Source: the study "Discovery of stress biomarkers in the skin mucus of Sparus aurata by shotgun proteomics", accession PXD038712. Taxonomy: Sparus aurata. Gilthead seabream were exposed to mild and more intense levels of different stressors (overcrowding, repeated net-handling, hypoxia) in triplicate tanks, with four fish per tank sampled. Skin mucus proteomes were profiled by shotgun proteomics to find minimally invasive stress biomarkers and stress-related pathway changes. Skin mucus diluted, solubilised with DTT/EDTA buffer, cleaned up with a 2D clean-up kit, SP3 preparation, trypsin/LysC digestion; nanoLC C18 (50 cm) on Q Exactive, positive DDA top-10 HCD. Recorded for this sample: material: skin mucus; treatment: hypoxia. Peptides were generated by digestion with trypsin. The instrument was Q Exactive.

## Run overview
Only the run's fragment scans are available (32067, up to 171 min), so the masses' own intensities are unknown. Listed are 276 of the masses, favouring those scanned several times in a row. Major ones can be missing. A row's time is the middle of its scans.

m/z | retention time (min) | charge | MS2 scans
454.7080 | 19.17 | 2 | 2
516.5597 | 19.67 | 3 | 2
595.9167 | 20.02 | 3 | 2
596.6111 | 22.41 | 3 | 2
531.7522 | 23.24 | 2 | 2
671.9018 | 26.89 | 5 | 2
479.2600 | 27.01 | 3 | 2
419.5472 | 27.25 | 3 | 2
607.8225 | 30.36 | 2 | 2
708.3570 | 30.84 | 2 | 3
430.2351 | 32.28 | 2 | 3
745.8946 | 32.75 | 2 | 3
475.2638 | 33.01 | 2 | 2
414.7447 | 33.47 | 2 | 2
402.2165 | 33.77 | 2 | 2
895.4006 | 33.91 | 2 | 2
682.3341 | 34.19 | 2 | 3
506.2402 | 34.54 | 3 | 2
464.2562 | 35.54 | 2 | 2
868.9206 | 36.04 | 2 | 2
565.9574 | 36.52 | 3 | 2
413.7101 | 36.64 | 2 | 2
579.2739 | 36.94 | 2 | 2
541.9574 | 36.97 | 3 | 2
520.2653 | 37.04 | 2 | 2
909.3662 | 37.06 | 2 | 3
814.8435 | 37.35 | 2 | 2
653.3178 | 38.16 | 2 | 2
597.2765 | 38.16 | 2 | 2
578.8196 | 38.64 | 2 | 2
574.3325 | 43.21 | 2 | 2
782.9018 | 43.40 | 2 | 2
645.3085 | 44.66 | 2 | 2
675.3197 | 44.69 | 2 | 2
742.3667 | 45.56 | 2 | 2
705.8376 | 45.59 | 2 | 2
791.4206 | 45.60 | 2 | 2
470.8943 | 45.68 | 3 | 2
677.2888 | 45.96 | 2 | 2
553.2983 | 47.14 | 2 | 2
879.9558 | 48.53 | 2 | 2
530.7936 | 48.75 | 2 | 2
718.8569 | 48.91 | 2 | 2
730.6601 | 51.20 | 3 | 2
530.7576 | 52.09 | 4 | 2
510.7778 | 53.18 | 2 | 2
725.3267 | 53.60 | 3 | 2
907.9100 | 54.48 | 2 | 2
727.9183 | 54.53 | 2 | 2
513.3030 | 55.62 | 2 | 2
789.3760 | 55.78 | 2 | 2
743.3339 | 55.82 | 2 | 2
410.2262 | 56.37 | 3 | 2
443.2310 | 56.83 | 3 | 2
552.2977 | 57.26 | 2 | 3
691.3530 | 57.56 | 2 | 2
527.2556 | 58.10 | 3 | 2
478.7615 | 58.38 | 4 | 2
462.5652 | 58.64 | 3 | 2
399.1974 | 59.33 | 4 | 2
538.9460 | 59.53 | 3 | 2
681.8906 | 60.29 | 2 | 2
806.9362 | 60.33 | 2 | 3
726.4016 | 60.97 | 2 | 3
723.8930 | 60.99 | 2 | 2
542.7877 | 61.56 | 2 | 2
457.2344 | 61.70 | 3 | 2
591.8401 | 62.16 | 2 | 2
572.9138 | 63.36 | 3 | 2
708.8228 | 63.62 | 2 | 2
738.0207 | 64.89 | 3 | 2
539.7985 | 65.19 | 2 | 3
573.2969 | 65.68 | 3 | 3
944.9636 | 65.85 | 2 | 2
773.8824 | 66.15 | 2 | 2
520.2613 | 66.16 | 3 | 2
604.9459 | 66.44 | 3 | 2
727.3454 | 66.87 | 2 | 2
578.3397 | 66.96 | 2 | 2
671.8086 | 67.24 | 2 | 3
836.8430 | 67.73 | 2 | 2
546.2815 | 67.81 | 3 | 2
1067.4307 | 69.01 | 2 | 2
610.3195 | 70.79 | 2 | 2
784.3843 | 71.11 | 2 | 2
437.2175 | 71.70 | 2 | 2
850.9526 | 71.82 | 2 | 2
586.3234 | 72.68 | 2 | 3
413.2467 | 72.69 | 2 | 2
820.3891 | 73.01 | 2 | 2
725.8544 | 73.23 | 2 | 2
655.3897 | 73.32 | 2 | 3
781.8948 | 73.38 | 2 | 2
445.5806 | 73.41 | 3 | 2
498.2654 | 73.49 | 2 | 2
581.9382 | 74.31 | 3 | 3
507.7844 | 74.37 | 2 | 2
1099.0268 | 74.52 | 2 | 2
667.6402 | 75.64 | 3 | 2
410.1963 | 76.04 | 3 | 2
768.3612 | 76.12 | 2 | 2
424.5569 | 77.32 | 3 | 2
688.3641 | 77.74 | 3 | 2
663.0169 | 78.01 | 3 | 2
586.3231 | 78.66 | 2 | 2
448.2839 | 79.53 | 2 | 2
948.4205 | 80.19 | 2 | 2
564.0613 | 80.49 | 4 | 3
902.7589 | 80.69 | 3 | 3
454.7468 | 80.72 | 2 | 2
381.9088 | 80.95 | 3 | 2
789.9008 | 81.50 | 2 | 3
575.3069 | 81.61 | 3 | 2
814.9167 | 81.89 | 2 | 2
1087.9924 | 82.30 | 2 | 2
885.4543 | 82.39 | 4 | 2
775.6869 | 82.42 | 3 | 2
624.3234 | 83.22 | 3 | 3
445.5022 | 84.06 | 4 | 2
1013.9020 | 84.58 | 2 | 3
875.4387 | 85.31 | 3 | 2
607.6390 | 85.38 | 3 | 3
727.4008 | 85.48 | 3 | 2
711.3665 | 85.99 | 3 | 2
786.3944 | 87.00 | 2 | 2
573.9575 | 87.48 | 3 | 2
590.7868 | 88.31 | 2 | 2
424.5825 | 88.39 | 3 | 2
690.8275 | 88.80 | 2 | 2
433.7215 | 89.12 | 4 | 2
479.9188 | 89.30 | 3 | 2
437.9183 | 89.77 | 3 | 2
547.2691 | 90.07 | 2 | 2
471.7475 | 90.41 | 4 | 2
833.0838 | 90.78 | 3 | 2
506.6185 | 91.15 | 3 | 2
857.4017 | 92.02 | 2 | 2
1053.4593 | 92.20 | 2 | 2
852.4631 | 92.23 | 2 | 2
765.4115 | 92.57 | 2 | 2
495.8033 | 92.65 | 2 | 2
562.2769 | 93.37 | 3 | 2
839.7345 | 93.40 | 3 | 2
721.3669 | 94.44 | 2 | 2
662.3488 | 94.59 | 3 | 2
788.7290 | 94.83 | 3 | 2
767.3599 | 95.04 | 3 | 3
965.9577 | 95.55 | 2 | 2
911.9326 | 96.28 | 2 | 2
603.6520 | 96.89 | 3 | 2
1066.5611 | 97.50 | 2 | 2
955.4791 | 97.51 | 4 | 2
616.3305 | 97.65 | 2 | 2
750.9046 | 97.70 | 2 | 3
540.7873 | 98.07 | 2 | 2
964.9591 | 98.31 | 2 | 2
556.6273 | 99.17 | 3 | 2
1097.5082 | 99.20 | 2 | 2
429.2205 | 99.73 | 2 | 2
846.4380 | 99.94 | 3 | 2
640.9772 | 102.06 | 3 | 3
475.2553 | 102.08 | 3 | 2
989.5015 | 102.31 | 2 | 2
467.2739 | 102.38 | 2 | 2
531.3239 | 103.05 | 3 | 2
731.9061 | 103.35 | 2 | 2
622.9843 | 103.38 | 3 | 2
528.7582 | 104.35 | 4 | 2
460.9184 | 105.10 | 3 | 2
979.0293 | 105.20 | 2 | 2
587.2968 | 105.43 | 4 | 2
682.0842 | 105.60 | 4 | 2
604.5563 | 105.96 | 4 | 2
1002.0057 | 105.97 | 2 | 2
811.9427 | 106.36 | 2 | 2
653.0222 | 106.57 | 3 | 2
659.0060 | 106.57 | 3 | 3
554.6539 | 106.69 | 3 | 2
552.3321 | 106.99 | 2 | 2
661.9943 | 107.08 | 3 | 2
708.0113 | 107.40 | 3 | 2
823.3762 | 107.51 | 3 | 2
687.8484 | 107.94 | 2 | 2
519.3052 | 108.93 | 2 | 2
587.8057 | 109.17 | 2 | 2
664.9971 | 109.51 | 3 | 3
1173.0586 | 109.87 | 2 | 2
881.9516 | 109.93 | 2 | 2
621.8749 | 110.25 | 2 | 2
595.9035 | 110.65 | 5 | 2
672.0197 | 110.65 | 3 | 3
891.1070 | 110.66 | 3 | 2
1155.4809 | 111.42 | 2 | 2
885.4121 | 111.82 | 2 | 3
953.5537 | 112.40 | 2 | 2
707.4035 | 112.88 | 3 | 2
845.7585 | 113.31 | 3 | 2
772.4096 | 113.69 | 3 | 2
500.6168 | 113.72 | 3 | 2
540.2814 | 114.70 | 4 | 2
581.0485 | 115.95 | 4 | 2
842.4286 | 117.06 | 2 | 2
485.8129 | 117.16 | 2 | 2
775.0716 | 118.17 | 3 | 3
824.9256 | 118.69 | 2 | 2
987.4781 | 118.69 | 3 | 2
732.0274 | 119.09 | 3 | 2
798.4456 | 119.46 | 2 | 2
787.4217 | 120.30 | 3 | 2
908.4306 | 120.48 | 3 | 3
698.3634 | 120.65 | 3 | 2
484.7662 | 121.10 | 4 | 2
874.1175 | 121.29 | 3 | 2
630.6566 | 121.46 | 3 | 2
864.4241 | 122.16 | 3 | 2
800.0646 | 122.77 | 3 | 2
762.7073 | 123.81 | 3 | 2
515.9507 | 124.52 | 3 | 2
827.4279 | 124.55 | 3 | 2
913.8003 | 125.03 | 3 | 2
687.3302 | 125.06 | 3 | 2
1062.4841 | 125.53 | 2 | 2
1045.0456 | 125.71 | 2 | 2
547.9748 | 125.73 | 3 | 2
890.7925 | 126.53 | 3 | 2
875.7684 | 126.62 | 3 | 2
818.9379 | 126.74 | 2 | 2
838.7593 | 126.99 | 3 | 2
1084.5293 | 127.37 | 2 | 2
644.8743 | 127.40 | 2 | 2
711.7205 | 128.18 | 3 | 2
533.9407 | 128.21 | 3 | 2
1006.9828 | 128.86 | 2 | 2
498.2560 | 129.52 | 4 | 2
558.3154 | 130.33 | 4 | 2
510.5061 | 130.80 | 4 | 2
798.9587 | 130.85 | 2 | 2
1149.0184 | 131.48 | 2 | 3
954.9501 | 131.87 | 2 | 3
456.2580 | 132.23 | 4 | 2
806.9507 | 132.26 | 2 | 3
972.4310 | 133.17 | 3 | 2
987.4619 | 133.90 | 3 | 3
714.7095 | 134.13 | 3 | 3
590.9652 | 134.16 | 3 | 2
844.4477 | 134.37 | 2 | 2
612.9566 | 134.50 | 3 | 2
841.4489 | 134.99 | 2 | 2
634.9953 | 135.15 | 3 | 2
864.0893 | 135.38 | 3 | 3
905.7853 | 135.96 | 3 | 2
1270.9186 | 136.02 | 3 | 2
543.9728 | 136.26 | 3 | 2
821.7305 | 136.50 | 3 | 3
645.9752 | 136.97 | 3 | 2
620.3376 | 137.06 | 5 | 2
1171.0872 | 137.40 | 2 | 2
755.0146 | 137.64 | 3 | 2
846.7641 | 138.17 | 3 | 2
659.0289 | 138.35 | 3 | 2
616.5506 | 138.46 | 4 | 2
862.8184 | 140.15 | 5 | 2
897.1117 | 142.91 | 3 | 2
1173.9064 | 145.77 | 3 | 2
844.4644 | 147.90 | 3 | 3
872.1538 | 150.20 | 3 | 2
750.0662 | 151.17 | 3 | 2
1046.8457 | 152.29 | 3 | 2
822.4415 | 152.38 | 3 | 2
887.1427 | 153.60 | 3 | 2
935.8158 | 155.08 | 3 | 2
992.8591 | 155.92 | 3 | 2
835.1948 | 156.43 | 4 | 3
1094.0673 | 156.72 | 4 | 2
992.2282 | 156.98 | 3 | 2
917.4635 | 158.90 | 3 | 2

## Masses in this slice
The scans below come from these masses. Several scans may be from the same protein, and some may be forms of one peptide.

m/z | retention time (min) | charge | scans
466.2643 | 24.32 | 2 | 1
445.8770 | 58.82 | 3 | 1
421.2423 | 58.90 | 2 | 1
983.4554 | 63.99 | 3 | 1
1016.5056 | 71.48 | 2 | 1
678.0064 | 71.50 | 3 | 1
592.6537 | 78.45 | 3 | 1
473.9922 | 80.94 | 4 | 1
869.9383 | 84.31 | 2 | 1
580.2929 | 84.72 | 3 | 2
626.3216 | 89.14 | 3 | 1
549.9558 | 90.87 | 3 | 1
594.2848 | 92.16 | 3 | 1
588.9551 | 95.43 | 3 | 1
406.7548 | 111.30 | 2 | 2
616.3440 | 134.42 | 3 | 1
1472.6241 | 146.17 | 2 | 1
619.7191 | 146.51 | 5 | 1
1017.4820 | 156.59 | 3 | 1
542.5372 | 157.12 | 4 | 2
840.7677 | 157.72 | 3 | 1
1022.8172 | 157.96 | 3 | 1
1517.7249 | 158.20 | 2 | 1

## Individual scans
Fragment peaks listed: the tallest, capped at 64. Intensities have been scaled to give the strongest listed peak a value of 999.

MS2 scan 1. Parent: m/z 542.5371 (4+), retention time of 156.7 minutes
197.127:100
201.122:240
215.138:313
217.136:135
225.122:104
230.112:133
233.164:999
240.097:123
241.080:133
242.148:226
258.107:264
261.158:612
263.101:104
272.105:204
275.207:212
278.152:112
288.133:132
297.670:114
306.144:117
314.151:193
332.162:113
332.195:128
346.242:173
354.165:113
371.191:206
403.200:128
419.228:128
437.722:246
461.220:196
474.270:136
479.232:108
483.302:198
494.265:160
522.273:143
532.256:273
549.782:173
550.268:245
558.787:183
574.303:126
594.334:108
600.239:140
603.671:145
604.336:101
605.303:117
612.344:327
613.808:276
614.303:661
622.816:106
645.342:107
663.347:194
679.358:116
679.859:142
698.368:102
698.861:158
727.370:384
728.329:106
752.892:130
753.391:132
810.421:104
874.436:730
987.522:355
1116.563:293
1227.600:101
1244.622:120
Explained peaks:
275.207 → y2
346.242 → y3
483.302 → y4
612.344 → y5
727.370 → y6
874.436 → y7
437.722 → y7++
987.522 → y8
494.265 → y8++
1116.563 → y9
558.787 → y9++
1244.622 → y10
622.816 → y10++
679.358 → y11++
752.892 → y12++
261.158 → b2
332.195 → b3
419.228 → b4
550.268 → b5
663.347 → b6
810.421 → b7
594.334 → y5-H2O
297.670 → y5-H2O++
549.782 → y9-H2O++
1227.600 → y10-NH3
613.808 → y10-H2O++
614.303 → y10-NH3++
532.256 → b5-H2O
645.342 → b6-H2O
233.164 → a2
522.273 → a5
230.112 → internal QE-CO
240.097 → internal QE-H2O
242.148 → internal LQ
258.107 → internal QE
263.101 → internal FD
288.133 → internal FAS-H2O
306.144 → internal FAS
314.151 → internal SMI-H2O
332.162 → internal SMI
371.191 → internal LQE
403.200 → internal ASMI
479.232 → internal SMIF
679.859 → y11++ isotope
753.391 → y12++ isotope
Candidate: LFASMIFLQEIFDEHAKK
Confidence: firm
Close rivals: n/a

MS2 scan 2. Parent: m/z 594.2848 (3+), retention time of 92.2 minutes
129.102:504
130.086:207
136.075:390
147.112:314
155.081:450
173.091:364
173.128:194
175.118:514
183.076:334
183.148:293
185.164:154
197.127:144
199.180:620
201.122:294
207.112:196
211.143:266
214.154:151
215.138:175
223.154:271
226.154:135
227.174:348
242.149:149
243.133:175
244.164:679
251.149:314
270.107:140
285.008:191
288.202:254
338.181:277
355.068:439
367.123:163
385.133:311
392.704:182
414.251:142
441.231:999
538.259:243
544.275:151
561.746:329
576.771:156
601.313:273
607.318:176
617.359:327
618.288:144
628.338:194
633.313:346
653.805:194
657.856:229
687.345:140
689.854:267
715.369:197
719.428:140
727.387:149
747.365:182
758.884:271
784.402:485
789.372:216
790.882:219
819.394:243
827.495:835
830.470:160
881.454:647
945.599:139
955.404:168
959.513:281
Explained peaks:
147.112 → y1
244.164 → y2
576.771 → y9++
633.313 → y10++
689.854 → y11++
747.365 → y12++
790.882 → y13++
129.102 → y1-H2O
130.086 → y1-NH3
226.154 → y2-H2O
601.313 → y10-CH4SO++
657.856 → y11-CH4SO++
715.369 → y12-CH4SO++
758.884 → y13-CH4SO++
183.076 → b2-H2O
270.107 → b3-H2O
385.133 → b4-H2O
173.091 → a2
Candidate: EASDLLRSELM(ox)M(ox)EPK
Confidence: firm
Close rivals: n/a
Probable second peptide in the scan: HLEINPDHPIVETLR, charge 3, m/z 594.99; its peaks: y1 175.118, b2 251.149, y2 288.202, b5 607.318, y5 617.359, b7 819.394, y7 827.495

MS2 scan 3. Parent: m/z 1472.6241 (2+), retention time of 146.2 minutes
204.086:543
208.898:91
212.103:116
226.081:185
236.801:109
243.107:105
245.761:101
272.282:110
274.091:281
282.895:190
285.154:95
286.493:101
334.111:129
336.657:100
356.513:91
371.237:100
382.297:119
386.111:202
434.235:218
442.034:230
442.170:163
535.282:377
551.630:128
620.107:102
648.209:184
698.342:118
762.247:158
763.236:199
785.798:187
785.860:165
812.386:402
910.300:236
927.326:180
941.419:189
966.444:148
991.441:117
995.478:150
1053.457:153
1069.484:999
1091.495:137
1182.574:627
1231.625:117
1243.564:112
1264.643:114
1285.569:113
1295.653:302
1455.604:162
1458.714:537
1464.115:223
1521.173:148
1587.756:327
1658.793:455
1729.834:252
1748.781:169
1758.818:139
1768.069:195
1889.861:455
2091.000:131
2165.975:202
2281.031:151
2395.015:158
Explained peaks:
434.235 → y4
535.282 → y5
698.342 → y6
812.386 → y7
941.419 → y8
1069.484 → y9
1182.574 → y10
1295.653 → y11
1458.714 → y12
1587.756 → y13
1658.793 → y14
1729.834 → y15
1889.861 → y16
243.107 → b2
927.326 → b7
226.081 → b2-NH3
386.111 → b3-NH3
648.209 → b5-NH3
762.247 → b6-H2O
763.236 → b6-NH3
910.300 → b7-NH3
1464.115 → p-NH3++
Candidate: QNC(cam)FDDFQC(cam)AAEYLIQENYTTASR
Confidence: firm
Close rivals: n/a

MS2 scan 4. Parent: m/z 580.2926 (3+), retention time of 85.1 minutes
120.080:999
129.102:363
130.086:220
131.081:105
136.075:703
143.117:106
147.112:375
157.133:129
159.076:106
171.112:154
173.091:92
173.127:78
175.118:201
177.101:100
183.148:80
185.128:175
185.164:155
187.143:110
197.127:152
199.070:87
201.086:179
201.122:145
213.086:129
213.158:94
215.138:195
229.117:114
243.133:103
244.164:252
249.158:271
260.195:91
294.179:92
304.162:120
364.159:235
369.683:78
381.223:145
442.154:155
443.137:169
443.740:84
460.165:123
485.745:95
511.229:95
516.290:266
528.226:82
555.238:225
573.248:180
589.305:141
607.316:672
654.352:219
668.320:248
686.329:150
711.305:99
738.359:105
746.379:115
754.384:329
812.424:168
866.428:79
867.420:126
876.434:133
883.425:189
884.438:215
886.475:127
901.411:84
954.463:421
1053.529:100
Explained peaks:
147.112 → y1
244.164 → y2
381.223 → y3
607.316 → y5
304.162 → y5++
754.384 → y6
883.425 → y7
954.463 → y8
1053.529 → y9
460.165 → b4
573.248 → b5
686.329 → b6
129.102 → y1-H2O
130.086 → y1-NH3
589.305 → y5-H2O
199.070 → b2-NH3
442.154 → b4-H2O
443.137 → b4-NH3
555.238 → b5-H2O
668.320 → b6-H2O
143.117 → internal VA-CO
171.112 → internal VA
173.091 → internal AE-CO
185.164 → internal LV-CO
201.086 → internal AE
201.122 → internal DI-CO
213.158 → internal LV
229.117 → internal DI
364.159 → internal PEH
511.229 → internal FPEH
120.080 → immonium F
Candidate: QSEDILVAEFPEHPK
Confidence: firm
Close rivals: n/a

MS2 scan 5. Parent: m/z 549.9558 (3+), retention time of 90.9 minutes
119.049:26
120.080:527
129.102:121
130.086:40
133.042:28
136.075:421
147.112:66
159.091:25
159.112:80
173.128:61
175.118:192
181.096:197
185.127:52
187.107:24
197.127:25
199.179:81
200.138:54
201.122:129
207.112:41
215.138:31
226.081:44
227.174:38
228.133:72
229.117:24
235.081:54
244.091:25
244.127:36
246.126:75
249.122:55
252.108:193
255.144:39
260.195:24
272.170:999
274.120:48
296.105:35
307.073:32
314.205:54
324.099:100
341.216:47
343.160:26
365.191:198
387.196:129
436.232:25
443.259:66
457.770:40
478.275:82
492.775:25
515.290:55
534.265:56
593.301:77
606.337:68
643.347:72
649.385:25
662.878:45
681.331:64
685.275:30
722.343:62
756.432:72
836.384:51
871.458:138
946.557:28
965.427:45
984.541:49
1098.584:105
Explained peaks:
175.118 → y1
387.196 → y3
515.290 → y4
643.347 → y5
756.432 → y6
871.458 → y7
436.232 → y7++
984.541 → y8
492.775 → y8++
1098.584 → y9
606.337 → y10++
662.878 → y11++
324.099 → b2
296.105 → a2
341.216 → internal LIN
343.160 → internal NID
133.042 → immonium C(cam)
136.075 → immonium Y
Candidate: YC(cam)LINIDIQKPDR
Confidence: good
Close rivals: n/a

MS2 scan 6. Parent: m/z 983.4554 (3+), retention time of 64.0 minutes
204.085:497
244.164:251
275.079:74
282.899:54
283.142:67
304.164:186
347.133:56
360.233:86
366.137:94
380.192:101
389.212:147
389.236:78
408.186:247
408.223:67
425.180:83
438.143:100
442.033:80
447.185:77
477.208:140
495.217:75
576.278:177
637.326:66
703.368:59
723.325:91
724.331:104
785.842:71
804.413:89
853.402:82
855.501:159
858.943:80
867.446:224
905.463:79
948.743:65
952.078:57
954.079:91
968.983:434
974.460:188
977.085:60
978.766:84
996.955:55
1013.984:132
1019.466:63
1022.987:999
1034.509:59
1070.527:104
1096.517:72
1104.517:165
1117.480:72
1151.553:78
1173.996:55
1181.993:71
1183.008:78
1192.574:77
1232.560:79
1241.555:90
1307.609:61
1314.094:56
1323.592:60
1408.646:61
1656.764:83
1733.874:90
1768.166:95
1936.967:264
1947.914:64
Explained peaks:
389.212 → y3
703.368 → y6
804.413 → y7
905.463 → y8
1034.509 → y9
1192.574 → y11
1307.609 → y12
1408.646 → y13
1947.914 → y18
974.460 → y18++
1022.987 → y19++
1104.517 → y20++
1241.555 → y22++
304.164 → b3
1013.984 → y19-H2O++
425.180 → internal FYN
438.143 → internal YNC(cam)
637.326 → internal PPQEGK
Candidate: GVFYNC(cam)YPPQEGKTDGTETTSNINQK
Confidence: firm
Close rivals: n/a

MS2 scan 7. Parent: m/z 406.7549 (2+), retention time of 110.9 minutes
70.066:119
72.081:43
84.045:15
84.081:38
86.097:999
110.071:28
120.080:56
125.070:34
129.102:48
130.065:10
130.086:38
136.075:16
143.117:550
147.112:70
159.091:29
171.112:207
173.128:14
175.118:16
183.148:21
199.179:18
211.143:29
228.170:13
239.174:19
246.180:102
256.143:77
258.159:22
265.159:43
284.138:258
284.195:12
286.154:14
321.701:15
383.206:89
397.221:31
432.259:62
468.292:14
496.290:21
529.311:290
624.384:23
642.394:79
Explained peaks:
147.112 → y1
246.180 → y2
432.259 → y3
529.311 → y4
265.159 → y4++
642.394 → y5
321.701 → y5++
171.112 → b2
284.195 → b3
129.102 → y1-H2O
130.086 → y1-NH3
228.170 → y2-H2O
143.117 → a2
183.148 → internal LP-CO
211.143 → internal LP
256.143 → internal PW-CO
258.159 → internal WV-CO
284.138 → internal PW
286.154 → internal WV
383.206 → internal PWV
397.221 → internal LPW
496.290 → internal LPWV
70.066 → immonium P
72.081 → immonium V
84.081 → immonium K-NH3
86.097 → immonium L/I
159.091 → immonium W
Candidate: GLLPWVK
Confidence: good
Close rivals: n/a

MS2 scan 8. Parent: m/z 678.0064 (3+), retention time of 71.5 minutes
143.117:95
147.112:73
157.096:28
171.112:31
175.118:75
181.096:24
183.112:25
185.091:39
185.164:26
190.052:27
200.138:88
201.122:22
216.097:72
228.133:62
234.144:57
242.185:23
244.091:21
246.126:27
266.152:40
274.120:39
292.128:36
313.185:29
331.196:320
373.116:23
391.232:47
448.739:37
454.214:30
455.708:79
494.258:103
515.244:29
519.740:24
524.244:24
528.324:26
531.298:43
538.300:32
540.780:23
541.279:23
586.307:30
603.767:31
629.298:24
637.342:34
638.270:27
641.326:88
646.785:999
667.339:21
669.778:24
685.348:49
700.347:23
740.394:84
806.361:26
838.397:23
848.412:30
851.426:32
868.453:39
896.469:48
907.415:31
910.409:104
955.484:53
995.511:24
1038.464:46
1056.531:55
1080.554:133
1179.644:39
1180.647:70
Explained peaks:
147.112 → y1
234.144 → y2
331.196 → y3
494.258 → y4
641.326 → y5
740.394 → y6
868.453 → y7
955.484 → y8
1056.531 → y9
171.112 → b2
685.348 → b6
848.412 → b7
313.185 → y3-H2O
157.096 → y3-H2O++
538.300 → b5-H2O
667.339 → b6-H2O
143.117 → a2
515.244 → internal KQEE
Candidate: GIKQEEYQTSQVFYPSK
Confidence: firm
Close rivals: n/a

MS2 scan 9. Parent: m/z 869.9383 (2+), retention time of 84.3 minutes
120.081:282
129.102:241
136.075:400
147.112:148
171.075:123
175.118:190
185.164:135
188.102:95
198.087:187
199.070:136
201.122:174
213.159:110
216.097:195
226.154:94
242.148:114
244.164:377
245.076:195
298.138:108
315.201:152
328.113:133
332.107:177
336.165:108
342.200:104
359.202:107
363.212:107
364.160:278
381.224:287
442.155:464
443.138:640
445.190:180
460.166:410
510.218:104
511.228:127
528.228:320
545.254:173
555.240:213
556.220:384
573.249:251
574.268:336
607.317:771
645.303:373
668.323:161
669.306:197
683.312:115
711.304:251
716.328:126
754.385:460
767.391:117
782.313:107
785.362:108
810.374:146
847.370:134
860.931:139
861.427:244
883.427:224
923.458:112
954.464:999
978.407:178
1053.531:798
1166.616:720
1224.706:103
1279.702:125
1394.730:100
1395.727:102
Same neutral mass as scan 4, at another charge. Recurring here: that scan's y1, y2, y3, y5, y6, y7, y8 and y9.
Explained peaks:
147.112 → y1
244.164 → y2
381.224 → y3
607.317 → y5
754.385 → y6
883.427 → y7
954.464 → y8
1053.531 → y9
1166.616 → y10
1279.702 → y11
1394.730 → y12
216.097 → b2
460.166 → b4
573.249 → b5
129.102 → y1-H2O
226.154 → y2-H2O
363.212 → y3-H2O
198.087 → b2-H2O
199.070 → b2-NH3
328.113 → b3-NH3
442.155 → b4-H2O
443.138 → b4-NH3
555.240 → b5-H2O
556.220 → b5-NH3
668.323 → b6-H2O
669.306 → b6-NH3
767.391 → b7-H2O
188.102 → a2
545.254 → a5
860.931 → p-H2O++
861.427 → p-NH3++
185.164 → internal LV-CO
213.159 → internal LV
245.076 → internal ED
332.107 → internal SED
342.200 → internal DIL
364.160 → internal PEH
445.190 → internal SEDI
511.228 → internal FPEH
120.081 → immonium F
1395.727 → y12 isotope
Candidate: QSEDILVAEFPEHPK
Confidence: firm
Close rivals: n/a

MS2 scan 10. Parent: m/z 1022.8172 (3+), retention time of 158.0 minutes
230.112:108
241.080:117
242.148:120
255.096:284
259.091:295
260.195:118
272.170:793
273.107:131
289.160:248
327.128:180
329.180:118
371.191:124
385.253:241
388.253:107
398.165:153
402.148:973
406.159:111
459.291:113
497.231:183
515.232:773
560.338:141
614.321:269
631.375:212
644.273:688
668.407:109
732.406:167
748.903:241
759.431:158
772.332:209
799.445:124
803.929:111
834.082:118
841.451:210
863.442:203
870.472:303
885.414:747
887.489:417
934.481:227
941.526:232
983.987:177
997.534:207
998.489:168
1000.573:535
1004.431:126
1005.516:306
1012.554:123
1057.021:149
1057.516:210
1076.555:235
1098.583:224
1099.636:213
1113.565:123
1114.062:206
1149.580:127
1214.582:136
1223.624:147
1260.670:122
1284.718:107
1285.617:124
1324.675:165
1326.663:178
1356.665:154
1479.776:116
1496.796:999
Explained peaks:
272.170 → y2
385.253 → y3
732.406 → y6
863.442 → y7
934.481 → y8
1005.516 → y9
1076.555 → y10
1223.624 → y11
1324.675 → y12
1004.431 → b10
668.407 → y6-CH4SO
799.445 → y7-CH4SO
941.526 → y9-CH4SO
1012.554 → y10-CH4SO
1260.670 → y12-CH4SO
Candidate: SLDM(ox)DGNGVVSFEEFVTFAAAMTM(ox)VLPR
Confidence: good
Close rivals: n/a

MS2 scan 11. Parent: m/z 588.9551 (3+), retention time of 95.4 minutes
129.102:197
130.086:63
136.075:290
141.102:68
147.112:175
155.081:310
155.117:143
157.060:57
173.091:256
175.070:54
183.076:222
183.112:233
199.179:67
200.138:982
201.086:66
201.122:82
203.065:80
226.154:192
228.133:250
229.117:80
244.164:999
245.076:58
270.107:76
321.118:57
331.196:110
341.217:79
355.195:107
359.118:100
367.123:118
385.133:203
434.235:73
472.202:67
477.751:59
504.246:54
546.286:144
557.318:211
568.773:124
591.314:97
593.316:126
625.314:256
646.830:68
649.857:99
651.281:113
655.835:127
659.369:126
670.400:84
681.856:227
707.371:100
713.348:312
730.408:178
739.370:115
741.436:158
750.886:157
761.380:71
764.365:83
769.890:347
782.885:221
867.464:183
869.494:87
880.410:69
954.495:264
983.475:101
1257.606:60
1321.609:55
Relative to scan 2, the neutral mass is about 15.99 Da lighter. The peaks in common include scan 2's y1 and y2. Shifted by that mass, divided by the ion's charge: scan 2's y9++ to 568.773, y10++ to 625.314, y11++ to 681.856, y12++ to 739.370, y13++ to 782.885.
Explained peaks:
147.112 → y1
244.164 → y2
504.246 → y4
651.281 → y5
764.365 → y6
568.773 → y9++
625.314 → y10++
681.856 → y11++
739.370 → y12++
782.885 → y13++
201.086 → b2
129.102 → y1-H2O
130.086 → y1-NH3
226.154 → y2-H2O
355.195 → y3-H2O
593.316 → y10-CH4SO++
649.857 → y11-CH4SO++
707.371 → y12-CH4SO++
750.886 → y13-CH4SO++
183.076 → b2-H2O
270.107 → b3-H2O
385.133 → b4-H2O
983.475 → b9-H2O
173.091 → a2
Candidate: EASDLLRSELM(ox)MEPK
Confidence: good
Close rivals: n/a
Probable second peptide in the scan: NLLDENLSHALSQSPK, charge 3, m/z 589.31; its peaks: b2 228.133, y3 331.196, b3 341.217, y5 546.286, y6 659.369, y7 730.408, y8 867.464, y9 954.495

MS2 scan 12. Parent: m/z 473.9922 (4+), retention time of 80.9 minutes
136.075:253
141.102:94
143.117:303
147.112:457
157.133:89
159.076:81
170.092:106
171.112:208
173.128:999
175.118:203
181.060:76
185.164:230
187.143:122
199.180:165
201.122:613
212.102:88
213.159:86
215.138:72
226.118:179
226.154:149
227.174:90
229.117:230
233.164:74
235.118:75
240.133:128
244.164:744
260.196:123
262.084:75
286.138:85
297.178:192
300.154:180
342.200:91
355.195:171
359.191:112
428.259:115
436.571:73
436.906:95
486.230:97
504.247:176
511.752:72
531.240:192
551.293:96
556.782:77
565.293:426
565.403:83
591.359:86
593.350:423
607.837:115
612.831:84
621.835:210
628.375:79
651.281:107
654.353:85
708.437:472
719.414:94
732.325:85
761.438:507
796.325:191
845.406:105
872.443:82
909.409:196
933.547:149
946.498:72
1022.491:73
Compared with scan 11, this peptide measures about 128.10 Da heavier. The peaks in common include that scan's y1, y2, y4 and y5.
Explained peaks:
147.112 → y1
244.164 → y2
504.247 → y4
651.281 → y5
531.240 → b5
565.293 → b10++
621.835 → b11++
226.154 → y2-H2O
355.195 → y3-H2O
240.133 → b2-H2O
556.782 → b10-NH3++
612.831 → b11-H2O++
342.200 → internal DLL
Candidate: KEASDLLRSELM(ox)MEPK
Confidence: good
Close rivals: n/a

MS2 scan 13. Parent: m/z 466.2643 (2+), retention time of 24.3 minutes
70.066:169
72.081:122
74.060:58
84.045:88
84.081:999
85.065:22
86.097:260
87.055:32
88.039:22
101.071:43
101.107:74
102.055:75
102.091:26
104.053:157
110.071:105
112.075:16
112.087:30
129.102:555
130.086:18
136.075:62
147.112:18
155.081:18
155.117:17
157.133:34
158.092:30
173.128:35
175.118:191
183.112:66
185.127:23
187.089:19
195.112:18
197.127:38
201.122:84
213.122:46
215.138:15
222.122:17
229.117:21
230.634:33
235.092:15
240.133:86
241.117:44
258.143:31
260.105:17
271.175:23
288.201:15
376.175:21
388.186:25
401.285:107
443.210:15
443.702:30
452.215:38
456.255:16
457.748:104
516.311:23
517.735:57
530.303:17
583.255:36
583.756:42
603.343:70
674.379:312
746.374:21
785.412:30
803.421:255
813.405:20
Explained peaks:
175.118 → y1
288.201 → y2
401.285 → y3
516.311 → y4
603.343 → y5
674.379 → y6
803.421 → y7
258.143 → b2
158.092 → y1-NH3
271.175 → y2-NH3
785.412 → y7-H2O
240.133 → b2-H2O
241.117 → b2-NH3
101.107 → a1
457.748 → p-NH3++
84.045 → immonium E-H2O
84.081 → immonium K-NH3
86.097 → immonium L/I
88.039 → immonium D
102.055 → immonium E
112.087 → immonium R-NH3
Candidate: KEASDLLR
Confidence: firm
Close rivals: n/a

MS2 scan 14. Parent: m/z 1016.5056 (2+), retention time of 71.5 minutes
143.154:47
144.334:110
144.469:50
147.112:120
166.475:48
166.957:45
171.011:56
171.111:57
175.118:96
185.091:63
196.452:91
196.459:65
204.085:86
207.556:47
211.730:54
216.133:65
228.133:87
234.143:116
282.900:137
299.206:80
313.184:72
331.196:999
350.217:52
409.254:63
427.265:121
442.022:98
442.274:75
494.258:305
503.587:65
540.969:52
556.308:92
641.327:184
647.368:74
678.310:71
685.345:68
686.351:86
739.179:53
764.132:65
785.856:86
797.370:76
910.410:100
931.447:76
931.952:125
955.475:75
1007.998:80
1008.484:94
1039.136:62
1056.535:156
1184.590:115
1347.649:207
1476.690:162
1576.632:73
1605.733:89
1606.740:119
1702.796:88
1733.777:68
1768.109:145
The same neutral mass as scan 8, at another charge and at about the same time. Recurring here: scan 8's b6, y1, y2, y3, y4, y5, y8 and y9.
Explained peaks:
147.112 → y1
234.143 → y2
331.196 → y3
494.258 → y4
641.327 → y5
955.475 → y8
1056.535 → y9
1184.590 → y10
1347.649 → y11
1476.690 → y12
1605.733 → y13
1733.777 → y14
931.447 → y15++
171.111 → b2
299.206 → b3
427.265 → b4
556.308 → b5
685.345 → b6
216.133 → y2-H2O
313.184 → y3-H2O
409.254 → b4-H2O
185.091 → internal PS
228.133 → internal QV
931.952 → y15++ isotope
1606.740 → y13 isotope
Candidate: GIKQEEYQTSQVFYPSK
Confidence: firm
Close rivals: n/a

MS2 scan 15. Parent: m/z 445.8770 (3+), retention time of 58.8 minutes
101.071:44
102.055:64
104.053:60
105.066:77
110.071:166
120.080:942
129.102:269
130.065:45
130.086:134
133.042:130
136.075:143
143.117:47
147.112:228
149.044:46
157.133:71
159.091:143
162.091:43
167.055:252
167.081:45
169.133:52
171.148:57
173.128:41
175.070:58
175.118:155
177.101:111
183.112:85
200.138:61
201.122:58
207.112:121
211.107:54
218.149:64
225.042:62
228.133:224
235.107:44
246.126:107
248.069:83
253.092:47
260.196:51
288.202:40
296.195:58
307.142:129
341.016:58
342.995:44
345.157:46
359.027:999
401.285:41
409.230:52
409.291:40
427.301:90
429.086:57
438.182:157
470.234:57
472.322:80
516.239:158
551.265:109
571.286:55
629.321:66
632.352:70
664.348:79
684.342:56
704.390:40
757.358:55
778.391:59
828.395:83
Explained peaks:
147.112 → y1
218.149 → y2
470.234 → y4
571.286 → y5
757.358 → y6
828.395 → y7
235.107 → b2
129.102 → y1-H2O
130.086 → y1-NH3
200.138 → y2-H2O
201.122 → y2-NH3
207.112 → a2
345.157 → internal C(cam)LA
110.071 → immonium H
120.080 → immonium F
133.042 → immonium C(cam)
159.091 → immonium W
Candidate: FSC(cam)LAWTHDAK
Confidence: firm
Close rivals: n/a

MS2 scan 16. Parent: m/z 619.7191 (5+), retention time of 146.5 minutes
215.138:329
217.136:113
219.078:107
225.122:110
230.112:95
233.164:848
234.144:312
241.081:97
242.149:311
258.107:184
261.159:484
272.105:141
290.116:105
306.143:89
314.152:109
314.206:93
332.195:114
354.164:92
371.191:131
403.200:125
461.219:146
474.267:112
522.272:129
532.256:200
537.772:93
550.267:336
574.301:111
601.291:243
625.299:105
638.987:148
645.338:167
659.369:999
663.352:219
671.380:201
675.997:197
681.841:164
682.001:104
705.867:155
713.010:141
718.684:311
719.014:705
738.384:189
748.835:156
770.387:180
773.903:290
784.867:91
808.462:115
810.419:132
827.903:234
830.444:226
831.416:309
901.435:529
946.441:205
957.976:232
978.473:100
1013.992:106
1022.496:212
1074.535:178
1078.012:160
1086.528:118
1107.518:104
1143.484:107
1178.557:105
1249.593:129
Against scan 1, this peptide measures about 927.44 Da heavier. The peaks in common include that scan's b2, b3, b5, b6 and b7. Moved by the same mass, divided by the ion's charge: scan 1's y7++ to 901.435 (y16++ here), y8++ to 957.976 (y17++ here), y9++ to 1022.496 (y18++ here), y10++ to 1086.528 (y19++ here).
Explained peaks:
234.144 → y2
659.369 → y6
831.416 → y8
946.441 → y9
1074.535 → y10
537.772 → y10++
705.867 → y13++
770.387 → y14++
827.903 → y15++
901.435 → y16++
601.291 → y16+++
957.976 → y17++
638.987 → y17+++
1022.496 → y18++
682.001 → y18+++
1086.528 → y19++
261.159 → b2
332.195 → b3
550.267 → b5
663.352 → b6
810.419 → b7
1013.992 → y18-NH3++
1078.012 → y19-NH3++
532.256 → b5-H2O
645.338 → b6-H2O
233.164 → a2
522.272 → a5
215.138 → internal TL
219.078 → internal SM
230.112 → internal QE-CO
242.149 → internal LQ
258.107 → internal QE
272.105 → internal ASM-H2O
290.116 → internal ASM
306.143 → internal FAS
371.191 → internal LQE
403.200 → internal ASMI
Candidate: LFASMIFLQEIFDEHAKKDGDPNTLSK
Confidence: firm
Close rivals: n/a

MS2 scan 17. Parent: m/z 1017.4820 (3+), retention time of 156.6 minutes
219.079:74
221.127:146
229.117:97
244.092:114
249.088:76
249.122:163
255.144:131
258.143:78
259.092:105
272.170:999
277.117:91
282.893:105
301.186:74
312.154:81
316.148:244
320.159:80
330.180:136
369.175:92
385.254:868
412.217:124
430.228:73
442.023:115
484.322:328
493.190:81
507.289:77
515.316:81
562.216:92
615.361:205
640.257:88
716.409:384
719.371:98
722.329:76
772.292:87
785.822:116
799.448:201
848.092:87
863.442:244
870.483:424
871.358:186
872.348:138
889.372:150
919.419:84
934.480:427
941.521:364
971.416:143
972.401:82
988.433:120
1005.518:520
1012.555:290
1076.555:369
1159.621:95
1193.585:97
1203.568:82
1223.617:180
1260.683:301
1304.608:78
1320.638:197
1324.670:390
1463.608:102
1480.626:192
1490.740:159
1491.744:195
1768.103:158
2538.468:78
Compared with scan 10, the neutral mass is about 16.01 Da lighter. Shared peaks include that scan's y2, y3, y7, y8, y9, y10, y11 and y12. Shifted by that mass: scan 10's b10 to 988.433, y6 to 716.409.
Explained peaks:
272.170 → y2
385.254 → y3
484.322 → y4
615.361 → y5
716.409 → y6
863.442 → y7
934.480 → y8
1005.518 → y9
1076.555 → y10
1223.617 → y11
1324.670 → y12
316.148 → b3
562.216 → b5
889.372 → b9
988.433 → b10
1480.626 → b14
255.144 → y2-NH3
799.448 → y7-CH4SO
870.483 → y8-CH4SO
941.521 → y9-CH4SO
1012.555 → y10-CH4SO
1159.621 → y11-CH4SO
772.292 → b8-H2O
871.358 → b9-H2O
872.348 → b9-NH3
971.416 → b10-NH3
219.079 → internal AM(ox)
221.127 → internal TF-CO
229.117 → internal LD
249.088 → internal M(ox)T
249.122 → internal TF
259.092 → internal EE
277.117 → internal FE
320.159 → internal TFA
493.190 → internal SFEE
Candidate: SLDMDGNGVVSFEEFVTFAAAM(ox)TMVLPR
Confidence: firm
Close rivals: n/a

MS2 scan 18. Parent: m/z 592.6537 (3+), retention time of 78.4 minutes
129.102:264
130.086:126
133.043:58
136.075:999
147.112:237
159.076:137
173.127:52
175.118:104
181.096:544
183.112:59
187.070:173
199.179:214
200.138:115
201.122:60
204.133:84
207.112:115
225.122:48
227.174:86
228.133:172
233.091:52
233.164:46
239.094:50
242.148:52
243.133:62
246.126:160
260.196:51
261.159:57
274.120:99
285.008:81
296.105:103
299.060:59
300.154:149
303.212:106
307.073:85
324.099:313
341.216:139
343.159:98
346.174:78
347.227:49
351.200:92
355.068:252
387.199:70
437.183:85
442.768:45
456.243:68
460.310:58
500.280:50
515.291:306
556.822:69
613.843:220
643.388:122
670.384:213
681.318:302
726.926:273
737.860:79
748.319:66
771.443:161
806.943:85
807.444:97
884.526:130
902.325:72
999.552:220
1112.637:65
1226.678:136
Relative to scan 5, this peptide measures about 128.09 Da heavier. Recurring here: scan 5's b2. Moved by the same mass: scan 5's y1 to 303.212 (y2 here), y3 to 515.291 (y4 here), y4 to 643.388 (y5 here), y5 to 771.443 (y6 here), y6 to 884.526 (y7 here).
Explained peaks:
147.112 → y1
303.212 → y2
515.291 → y4
643.388 → y5
771.443 → y6
884.526 → y7
442.768 → y7++
999.552 → y8
500.280 → y8++
1112.637 → y9
556.822 → y9++
1226.678 → y10
613.843 → y10++
670.384 → y11++
726.926 → y12++
806.943 → y13++
324.099 → b2
437.183 → b3
129.102 → y1-H2O
130.086 → y1-NH3
296.105 → a2
199.179 → internal LI-CO
200.138 → internal IN-CO
227.174 → internal LI
228.133 → internal IN
242.148 → internal IQ
246.126 → internal C(cam)L-CO
274.120 → internal C(cam)L
341.216 → internal LIN
343.159 → internal NID
456.243 → internal INID
133.043 → immonium C(cam)
136.075 → immonium Y
807.444 → y13++ isotope
Candidate: YC(cam)LINIDIQKPDRK
Confidence: firm
Close rivals: n/a

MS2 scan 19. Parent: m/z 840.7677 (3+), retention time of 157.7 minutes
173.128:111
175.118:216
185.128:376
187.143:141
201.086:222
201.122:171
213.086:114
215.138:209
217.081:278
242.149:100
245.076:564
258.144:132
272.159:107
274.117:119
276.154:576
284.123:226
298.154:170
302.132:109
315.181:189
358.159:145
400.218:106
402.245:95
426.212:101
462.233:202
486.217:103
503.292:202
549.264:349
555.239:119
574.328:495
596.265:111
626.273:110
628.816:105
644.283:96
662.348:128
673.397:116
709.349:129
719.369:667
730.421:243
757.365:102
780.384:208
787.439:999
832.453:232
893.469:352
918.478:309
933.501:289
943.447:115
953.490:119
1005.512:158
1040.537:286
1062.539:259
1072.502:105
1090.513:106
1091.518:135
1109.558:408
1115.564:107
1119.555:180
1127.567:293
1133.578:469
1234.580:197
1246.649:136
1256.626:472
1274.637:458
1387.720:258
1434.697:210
Explained peaks:
276.154 → y2
462.233 → y3
549.264 → y4
662.348 → y5
719.369 → y6
832.453 → y7
933.501 → y8
1062.539 → y9
1133.578 → y10
185.128 → b2
780.384 → b7
893.469 → b8
1040.537 → b9
1127.567 → b10
1274.637 → b11
1387.720 → b12
258.144 → y2-H2O
1115.564 → y10-H2O
1109.558 → b10-H2O
1256.626 → b11-H2O
628.816 → b11-H2O++
1246.649 → a11
173.128 → internal LS-CO
187.143 → internal TL-CO
201.086 → internal AE
201.122 → internal LS
215.138 → internal TL
217.081 → internal DT
245.076 → internal ED
272.159 → internal TLG
274.117 → internal SW
284.123 → internal AET-H2O
302.132 → internal AET
315.181 → internal WK
358.159 → internal LED
Candidate: AILEDTHIFSFIAETLGLSWKE
Confidence: good
Close rivals: n/a

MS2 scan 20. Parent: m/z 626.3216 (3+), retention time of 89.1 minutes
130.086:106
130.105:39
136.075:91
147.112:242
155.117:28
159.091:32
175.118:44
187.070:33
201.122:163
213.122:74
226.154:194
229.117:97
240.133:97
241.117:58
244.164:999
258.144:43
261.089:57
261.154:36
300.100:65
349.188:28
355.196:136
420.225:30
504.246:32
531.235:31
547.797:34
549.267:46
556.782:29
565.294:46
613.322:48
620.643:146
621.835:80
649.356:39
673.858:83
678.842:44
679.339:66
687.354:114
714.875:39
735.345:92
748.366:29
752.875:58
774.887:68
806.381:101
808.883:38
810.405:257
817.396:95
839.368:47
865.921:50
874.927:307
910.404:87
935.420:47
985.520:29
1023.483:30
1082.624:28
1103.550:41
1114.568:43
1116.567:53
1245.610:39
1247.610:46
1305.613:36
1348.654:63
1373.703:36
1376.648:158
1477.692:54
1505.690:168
Against scan 12, this peptide measures about 16.00 Da lighter. Shared peaks include scan 12's b5, b10++, b11++, y1, y2 and y4.
Explained peaks:
147.112 → y1
244.164 → y2
504.246 → y4
748.366 → y6
673.858 → y11++
774.887 → y13++
810.405 → y14++
874.927 → y15++
258.144 → b2
531.235 → b5
565.294 → b10++
621.835 → b11++
1373.703 → b12
687.354 → b12++
752.875 → b13++
817.396 → b14++
865.921 → b15++
130.086 → y1-NH3
226.154 → y2-H2O
355.196 → y3-H2O
240.133 → b2-H2O
241.117 → b2-NH3
556.782 → b10-NH3++
613.322 → b11-NH3++
678.842 → b12-NH3++
808.883 → b14-NH3++
620.643 → p-NH3+++
201.122 → internal DL-CO
229.117 → internal DL
261.089 → internal ME
679.339 → b12-NH3++ isotope
Candidate: KEASDLLRSELMMEPK
Confidence: firm
Close rivals: n/a

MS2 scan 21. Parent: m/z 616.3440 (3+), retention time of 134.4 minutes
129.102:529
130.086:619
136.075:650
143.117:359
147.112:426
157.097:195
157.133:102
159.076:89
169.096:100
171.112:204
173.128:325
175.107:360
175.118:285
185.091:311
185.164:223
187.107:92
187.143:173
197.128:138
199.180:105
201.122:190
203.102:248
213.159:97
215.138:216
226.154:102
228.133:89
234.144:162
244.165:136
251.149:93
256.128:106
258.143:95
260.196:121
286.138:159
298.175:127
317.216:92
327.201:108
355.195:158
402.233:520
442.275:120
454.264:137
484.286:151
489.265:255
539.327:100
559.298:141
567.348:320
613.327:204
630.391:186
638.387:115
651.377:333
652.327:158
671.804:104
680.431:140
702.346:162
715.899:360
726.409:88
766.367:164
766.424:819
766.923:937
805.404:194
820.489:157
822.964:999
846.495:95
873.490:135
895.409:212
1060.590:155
Explained peaks:
175.118 → y1
630.391 → y6
651.377 → y12++
715.899 → y13++
766.424 → y14++
822.964 → y15++
873.490 → y16++
203.102 → b2
185.091 → b2-H2O
298.175 → b3-H2O
175.107 → a2
258.143 → internal SLG
766.923 → y14++ isotope
Candidate: TTLTESLRDSLGATLLR
Confidence: good
Close rivals: n/a

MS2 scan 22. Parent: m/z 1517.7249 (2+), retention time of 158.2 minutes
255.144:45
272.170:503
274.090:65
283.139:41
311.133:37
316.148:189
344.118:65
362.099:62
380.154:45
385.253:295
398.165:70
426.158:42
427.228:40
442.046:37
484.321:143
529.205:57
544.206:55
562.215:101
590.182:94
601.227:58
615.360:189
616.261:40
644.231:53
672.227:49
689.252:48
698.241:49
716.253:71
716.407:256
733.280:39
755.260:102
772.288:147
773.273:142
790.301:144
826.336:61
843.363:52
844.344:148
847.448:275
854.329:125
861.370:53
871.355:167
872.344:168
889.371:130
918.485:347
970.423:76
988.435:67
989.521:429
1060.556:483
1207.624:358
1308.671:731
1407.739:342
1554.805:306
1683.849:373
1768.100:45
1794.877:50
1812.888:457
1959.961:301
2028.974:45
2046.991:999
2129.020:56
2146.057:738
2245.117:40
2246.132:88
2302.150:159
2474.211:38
Against scan 17, this peptide measures about 15.99 Da lighter. Shared peaks include scan 17's b5, b9, b10, y2, y3, y4, y5 and y6. Shifted by that mass: scan 17's y7 to 847.448, y8 to 918.485, y9 to 989.521, y10 to 1060.556, y11 to 1207.624.
Explained peaks:
272.170 → y2
385.253 → y3
484.321 → y4
615.360 → y5
716.407 → y6
847.448 → y7
918.485 → y8
989.521 → y9
1060.556 → y10
1207.624 → y11
1308.671 → y12
1407.739 → y13
1554.805 → y14
1683.849 → y15
1812.888 → y16
1959.961 → y17
2046.991 → y18
2146.057 → y19
2245.117 → y20
2302.150 → y21
316.148 → b3
562.215 → b5
733.280 → b7
790.301 → b8
889.371 → b9
988.435 → b10
255.144 → y2-NH3
1794.877 → y16-H2O
2028.974 → y18-H2O
2129.020 → y19-NH3
544.206 → b5-H2O
601.227 → b6-H2O
716.253 → b7-NH3
772.288 → b8-H2O
773.273 → b8-NH3
871.355 → b9-H2O
872.344 → b9-NH3
970.423 → b10-H2O
861.370 → a9
344.118 → internal DGNG
362.099 → internal DMD
2246.132 → y20 isotope
Candidate: SLDMDGNGVVSFEEFVTFAAAMTMVLPR
Confidence: firm
Close rivals: n/a

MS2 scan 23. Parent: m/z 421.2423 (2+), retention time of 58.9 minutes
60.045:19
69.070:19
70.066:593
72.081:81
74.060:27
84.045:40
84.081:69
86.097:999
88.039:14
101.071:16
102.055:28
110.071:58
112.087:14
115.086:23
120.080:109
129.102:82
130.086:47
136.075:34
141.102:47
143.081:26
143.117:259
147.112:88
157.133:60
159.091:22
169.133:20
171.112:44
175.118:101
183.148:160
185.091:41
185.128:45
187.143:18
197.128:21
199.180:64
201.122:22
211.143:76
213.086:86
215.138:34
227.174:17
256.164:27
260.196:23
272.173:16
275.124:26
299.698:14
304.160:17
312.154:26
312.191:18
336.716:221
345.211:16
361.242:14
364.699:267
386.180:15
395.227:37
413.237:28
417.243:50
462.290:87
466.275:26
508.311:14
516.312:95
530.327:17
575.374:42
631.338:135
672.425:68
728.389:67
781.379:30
Explained peaks:
175.118 → y1
304.160 → y2
417.243 → y3
516.312 → y4
631.338 → y5
728.389 → y6
364.699 → y6++
211.143 → b2
183.148 → a2
185.091 → internal PD-CO
213.086 → internal PD
312.154 → internal PDV
70.066 → immonium P
72.081 → immonium V
84.045 → immonium E-H2O
86.097 → immonium L/I
88.039 → immonium D
102.055 → immonium E
112.087 → immonium R-NH3
Candidate: LPDVLER
Confidence: firm
Close rivals: n/a
Probable second peptide in the scan: GLPITTIK, charge 2, m/z 421.77; its peaks: y1 147.112, b2 171.112, y2 260.196, y3 361.242, y4 462.290, y5 575.374, y6 672.425

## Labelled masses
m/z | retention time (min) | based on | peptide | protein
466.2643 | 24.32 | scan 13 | KEASDLLR | EF-hand domain-containing protein (A0A671W847)
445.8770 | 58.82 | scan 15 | FSC(cam)LAWTHDAK | Prolyl endopeptidase (A0A671VWZ2)
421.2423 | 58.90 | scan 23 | LPDVLER | Prolyl endopeptidase (A0A671VWZ2)
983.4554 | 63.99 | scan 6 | GVFYNC(cam)YPPQEGKTDGTETTSNINQK | Prolyl endopeptidase (A0A671VWZ2)
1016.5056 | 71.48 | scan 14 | GIKQEEYQTSQVFYPSK | Prolyl endopeptidase (A0A671VWZ2)
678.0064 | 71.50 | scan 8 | GIKQEEYQTSQVFYPSK | Prolyl endopeptidase (A0A671VWZ2)
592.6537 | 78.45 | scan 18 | YC(cam)LINIDIQKPDRK | Prolyl endopeptidase (A0A671VWZ2)
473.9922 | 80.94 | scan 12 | KEASDLLRSELM(ox)MEPK | EF-hand domain-containing protein (A0A671W847)
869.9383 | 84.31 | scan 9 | QSEDILVAEFPEHPK | Prolyl endopeptidase (A0A671VWZ2)
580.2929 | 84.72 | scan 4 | QSEDILVAEFPEHPK | Prolyl endopeptidase (A0A671VWZ2)
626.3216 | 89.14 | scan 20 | KEASDLLRSELMMEPK | EF-hand domain-containing protein (A0A671W847)
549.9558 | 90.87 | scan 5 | YC(cam)LINIDIQKPDR | Prolyl endopeptidase (A0A671VWZ2)
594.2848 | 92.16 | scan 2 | EASDLLRSELM(ox)M(ox)EPK | EF-hand domain-containing protein (A0A671W847)
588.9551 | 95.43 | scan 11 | EASDLLRSELM(ox)MEPK | EF-hand domain-containing protein (A0A671W847)
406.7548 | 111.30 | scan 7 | GLLPWVK | Prolyl endopeptidase (A0A671VWZ2)
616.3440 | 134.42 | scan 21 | TTLTESLRDSLGATLLR | CMPK2
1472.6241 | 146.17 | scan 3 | QNC(cam)FDDFQC(cam)AAEYLIQENYTTASR | Prolyl endopeptidase (A0A671VWZ2)
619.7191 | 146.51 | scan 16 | LFASMIFLQEIFDEHAKKDGDPNTLSK | EF-hand domain-containing protein (A0A671W847)
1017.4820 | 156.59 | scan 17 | SLDMDGNGVVSFEEFVTFAAAM(ox)TMVLPR | EF-hand domain-containing protein (A0A671W847)
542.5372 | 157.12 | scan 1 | LFASMIFLQEIFDEHAKK | EF-hand domain-containing protein (A0A671W847)
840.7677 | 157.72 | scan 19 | AILEDTHIFSFIAETLGLSWKE | Prolyl endopeptidase (A0A671VWZ2)
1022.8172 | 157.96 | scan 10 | SLDM(ox)DGNGVVSFEEFVTFAAAMTM(ox)VLPR | EF-hand domain-containing protein (A0A671W847)
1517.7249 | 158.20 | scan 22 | SLDMDGNGVVSFEEFVTFAAAMTMVLPR | EF-hand domain-containing protein (A0A671W847)

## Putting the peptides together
- Scans 1, 2, 10, 11, 12, 13, 16, 17, 20 and 22: 6 peptides of EF-hand domain-containing protein (A0A671W847). These scans cover residues 4-46 and 56-83 of its 88 residues.
- Scans 3, 4, 5, 6, 7, 8, 9, 14, 15, 18, 19 and 23: 10 peptides of Prolyl endopeptidase (LOC115579481, A0A671VWZ2). These scans cover residues 164-170, 173-209, 219-233, 275-281, 311-324, 429-445, 524-547 and 689-710 of its 710 residues.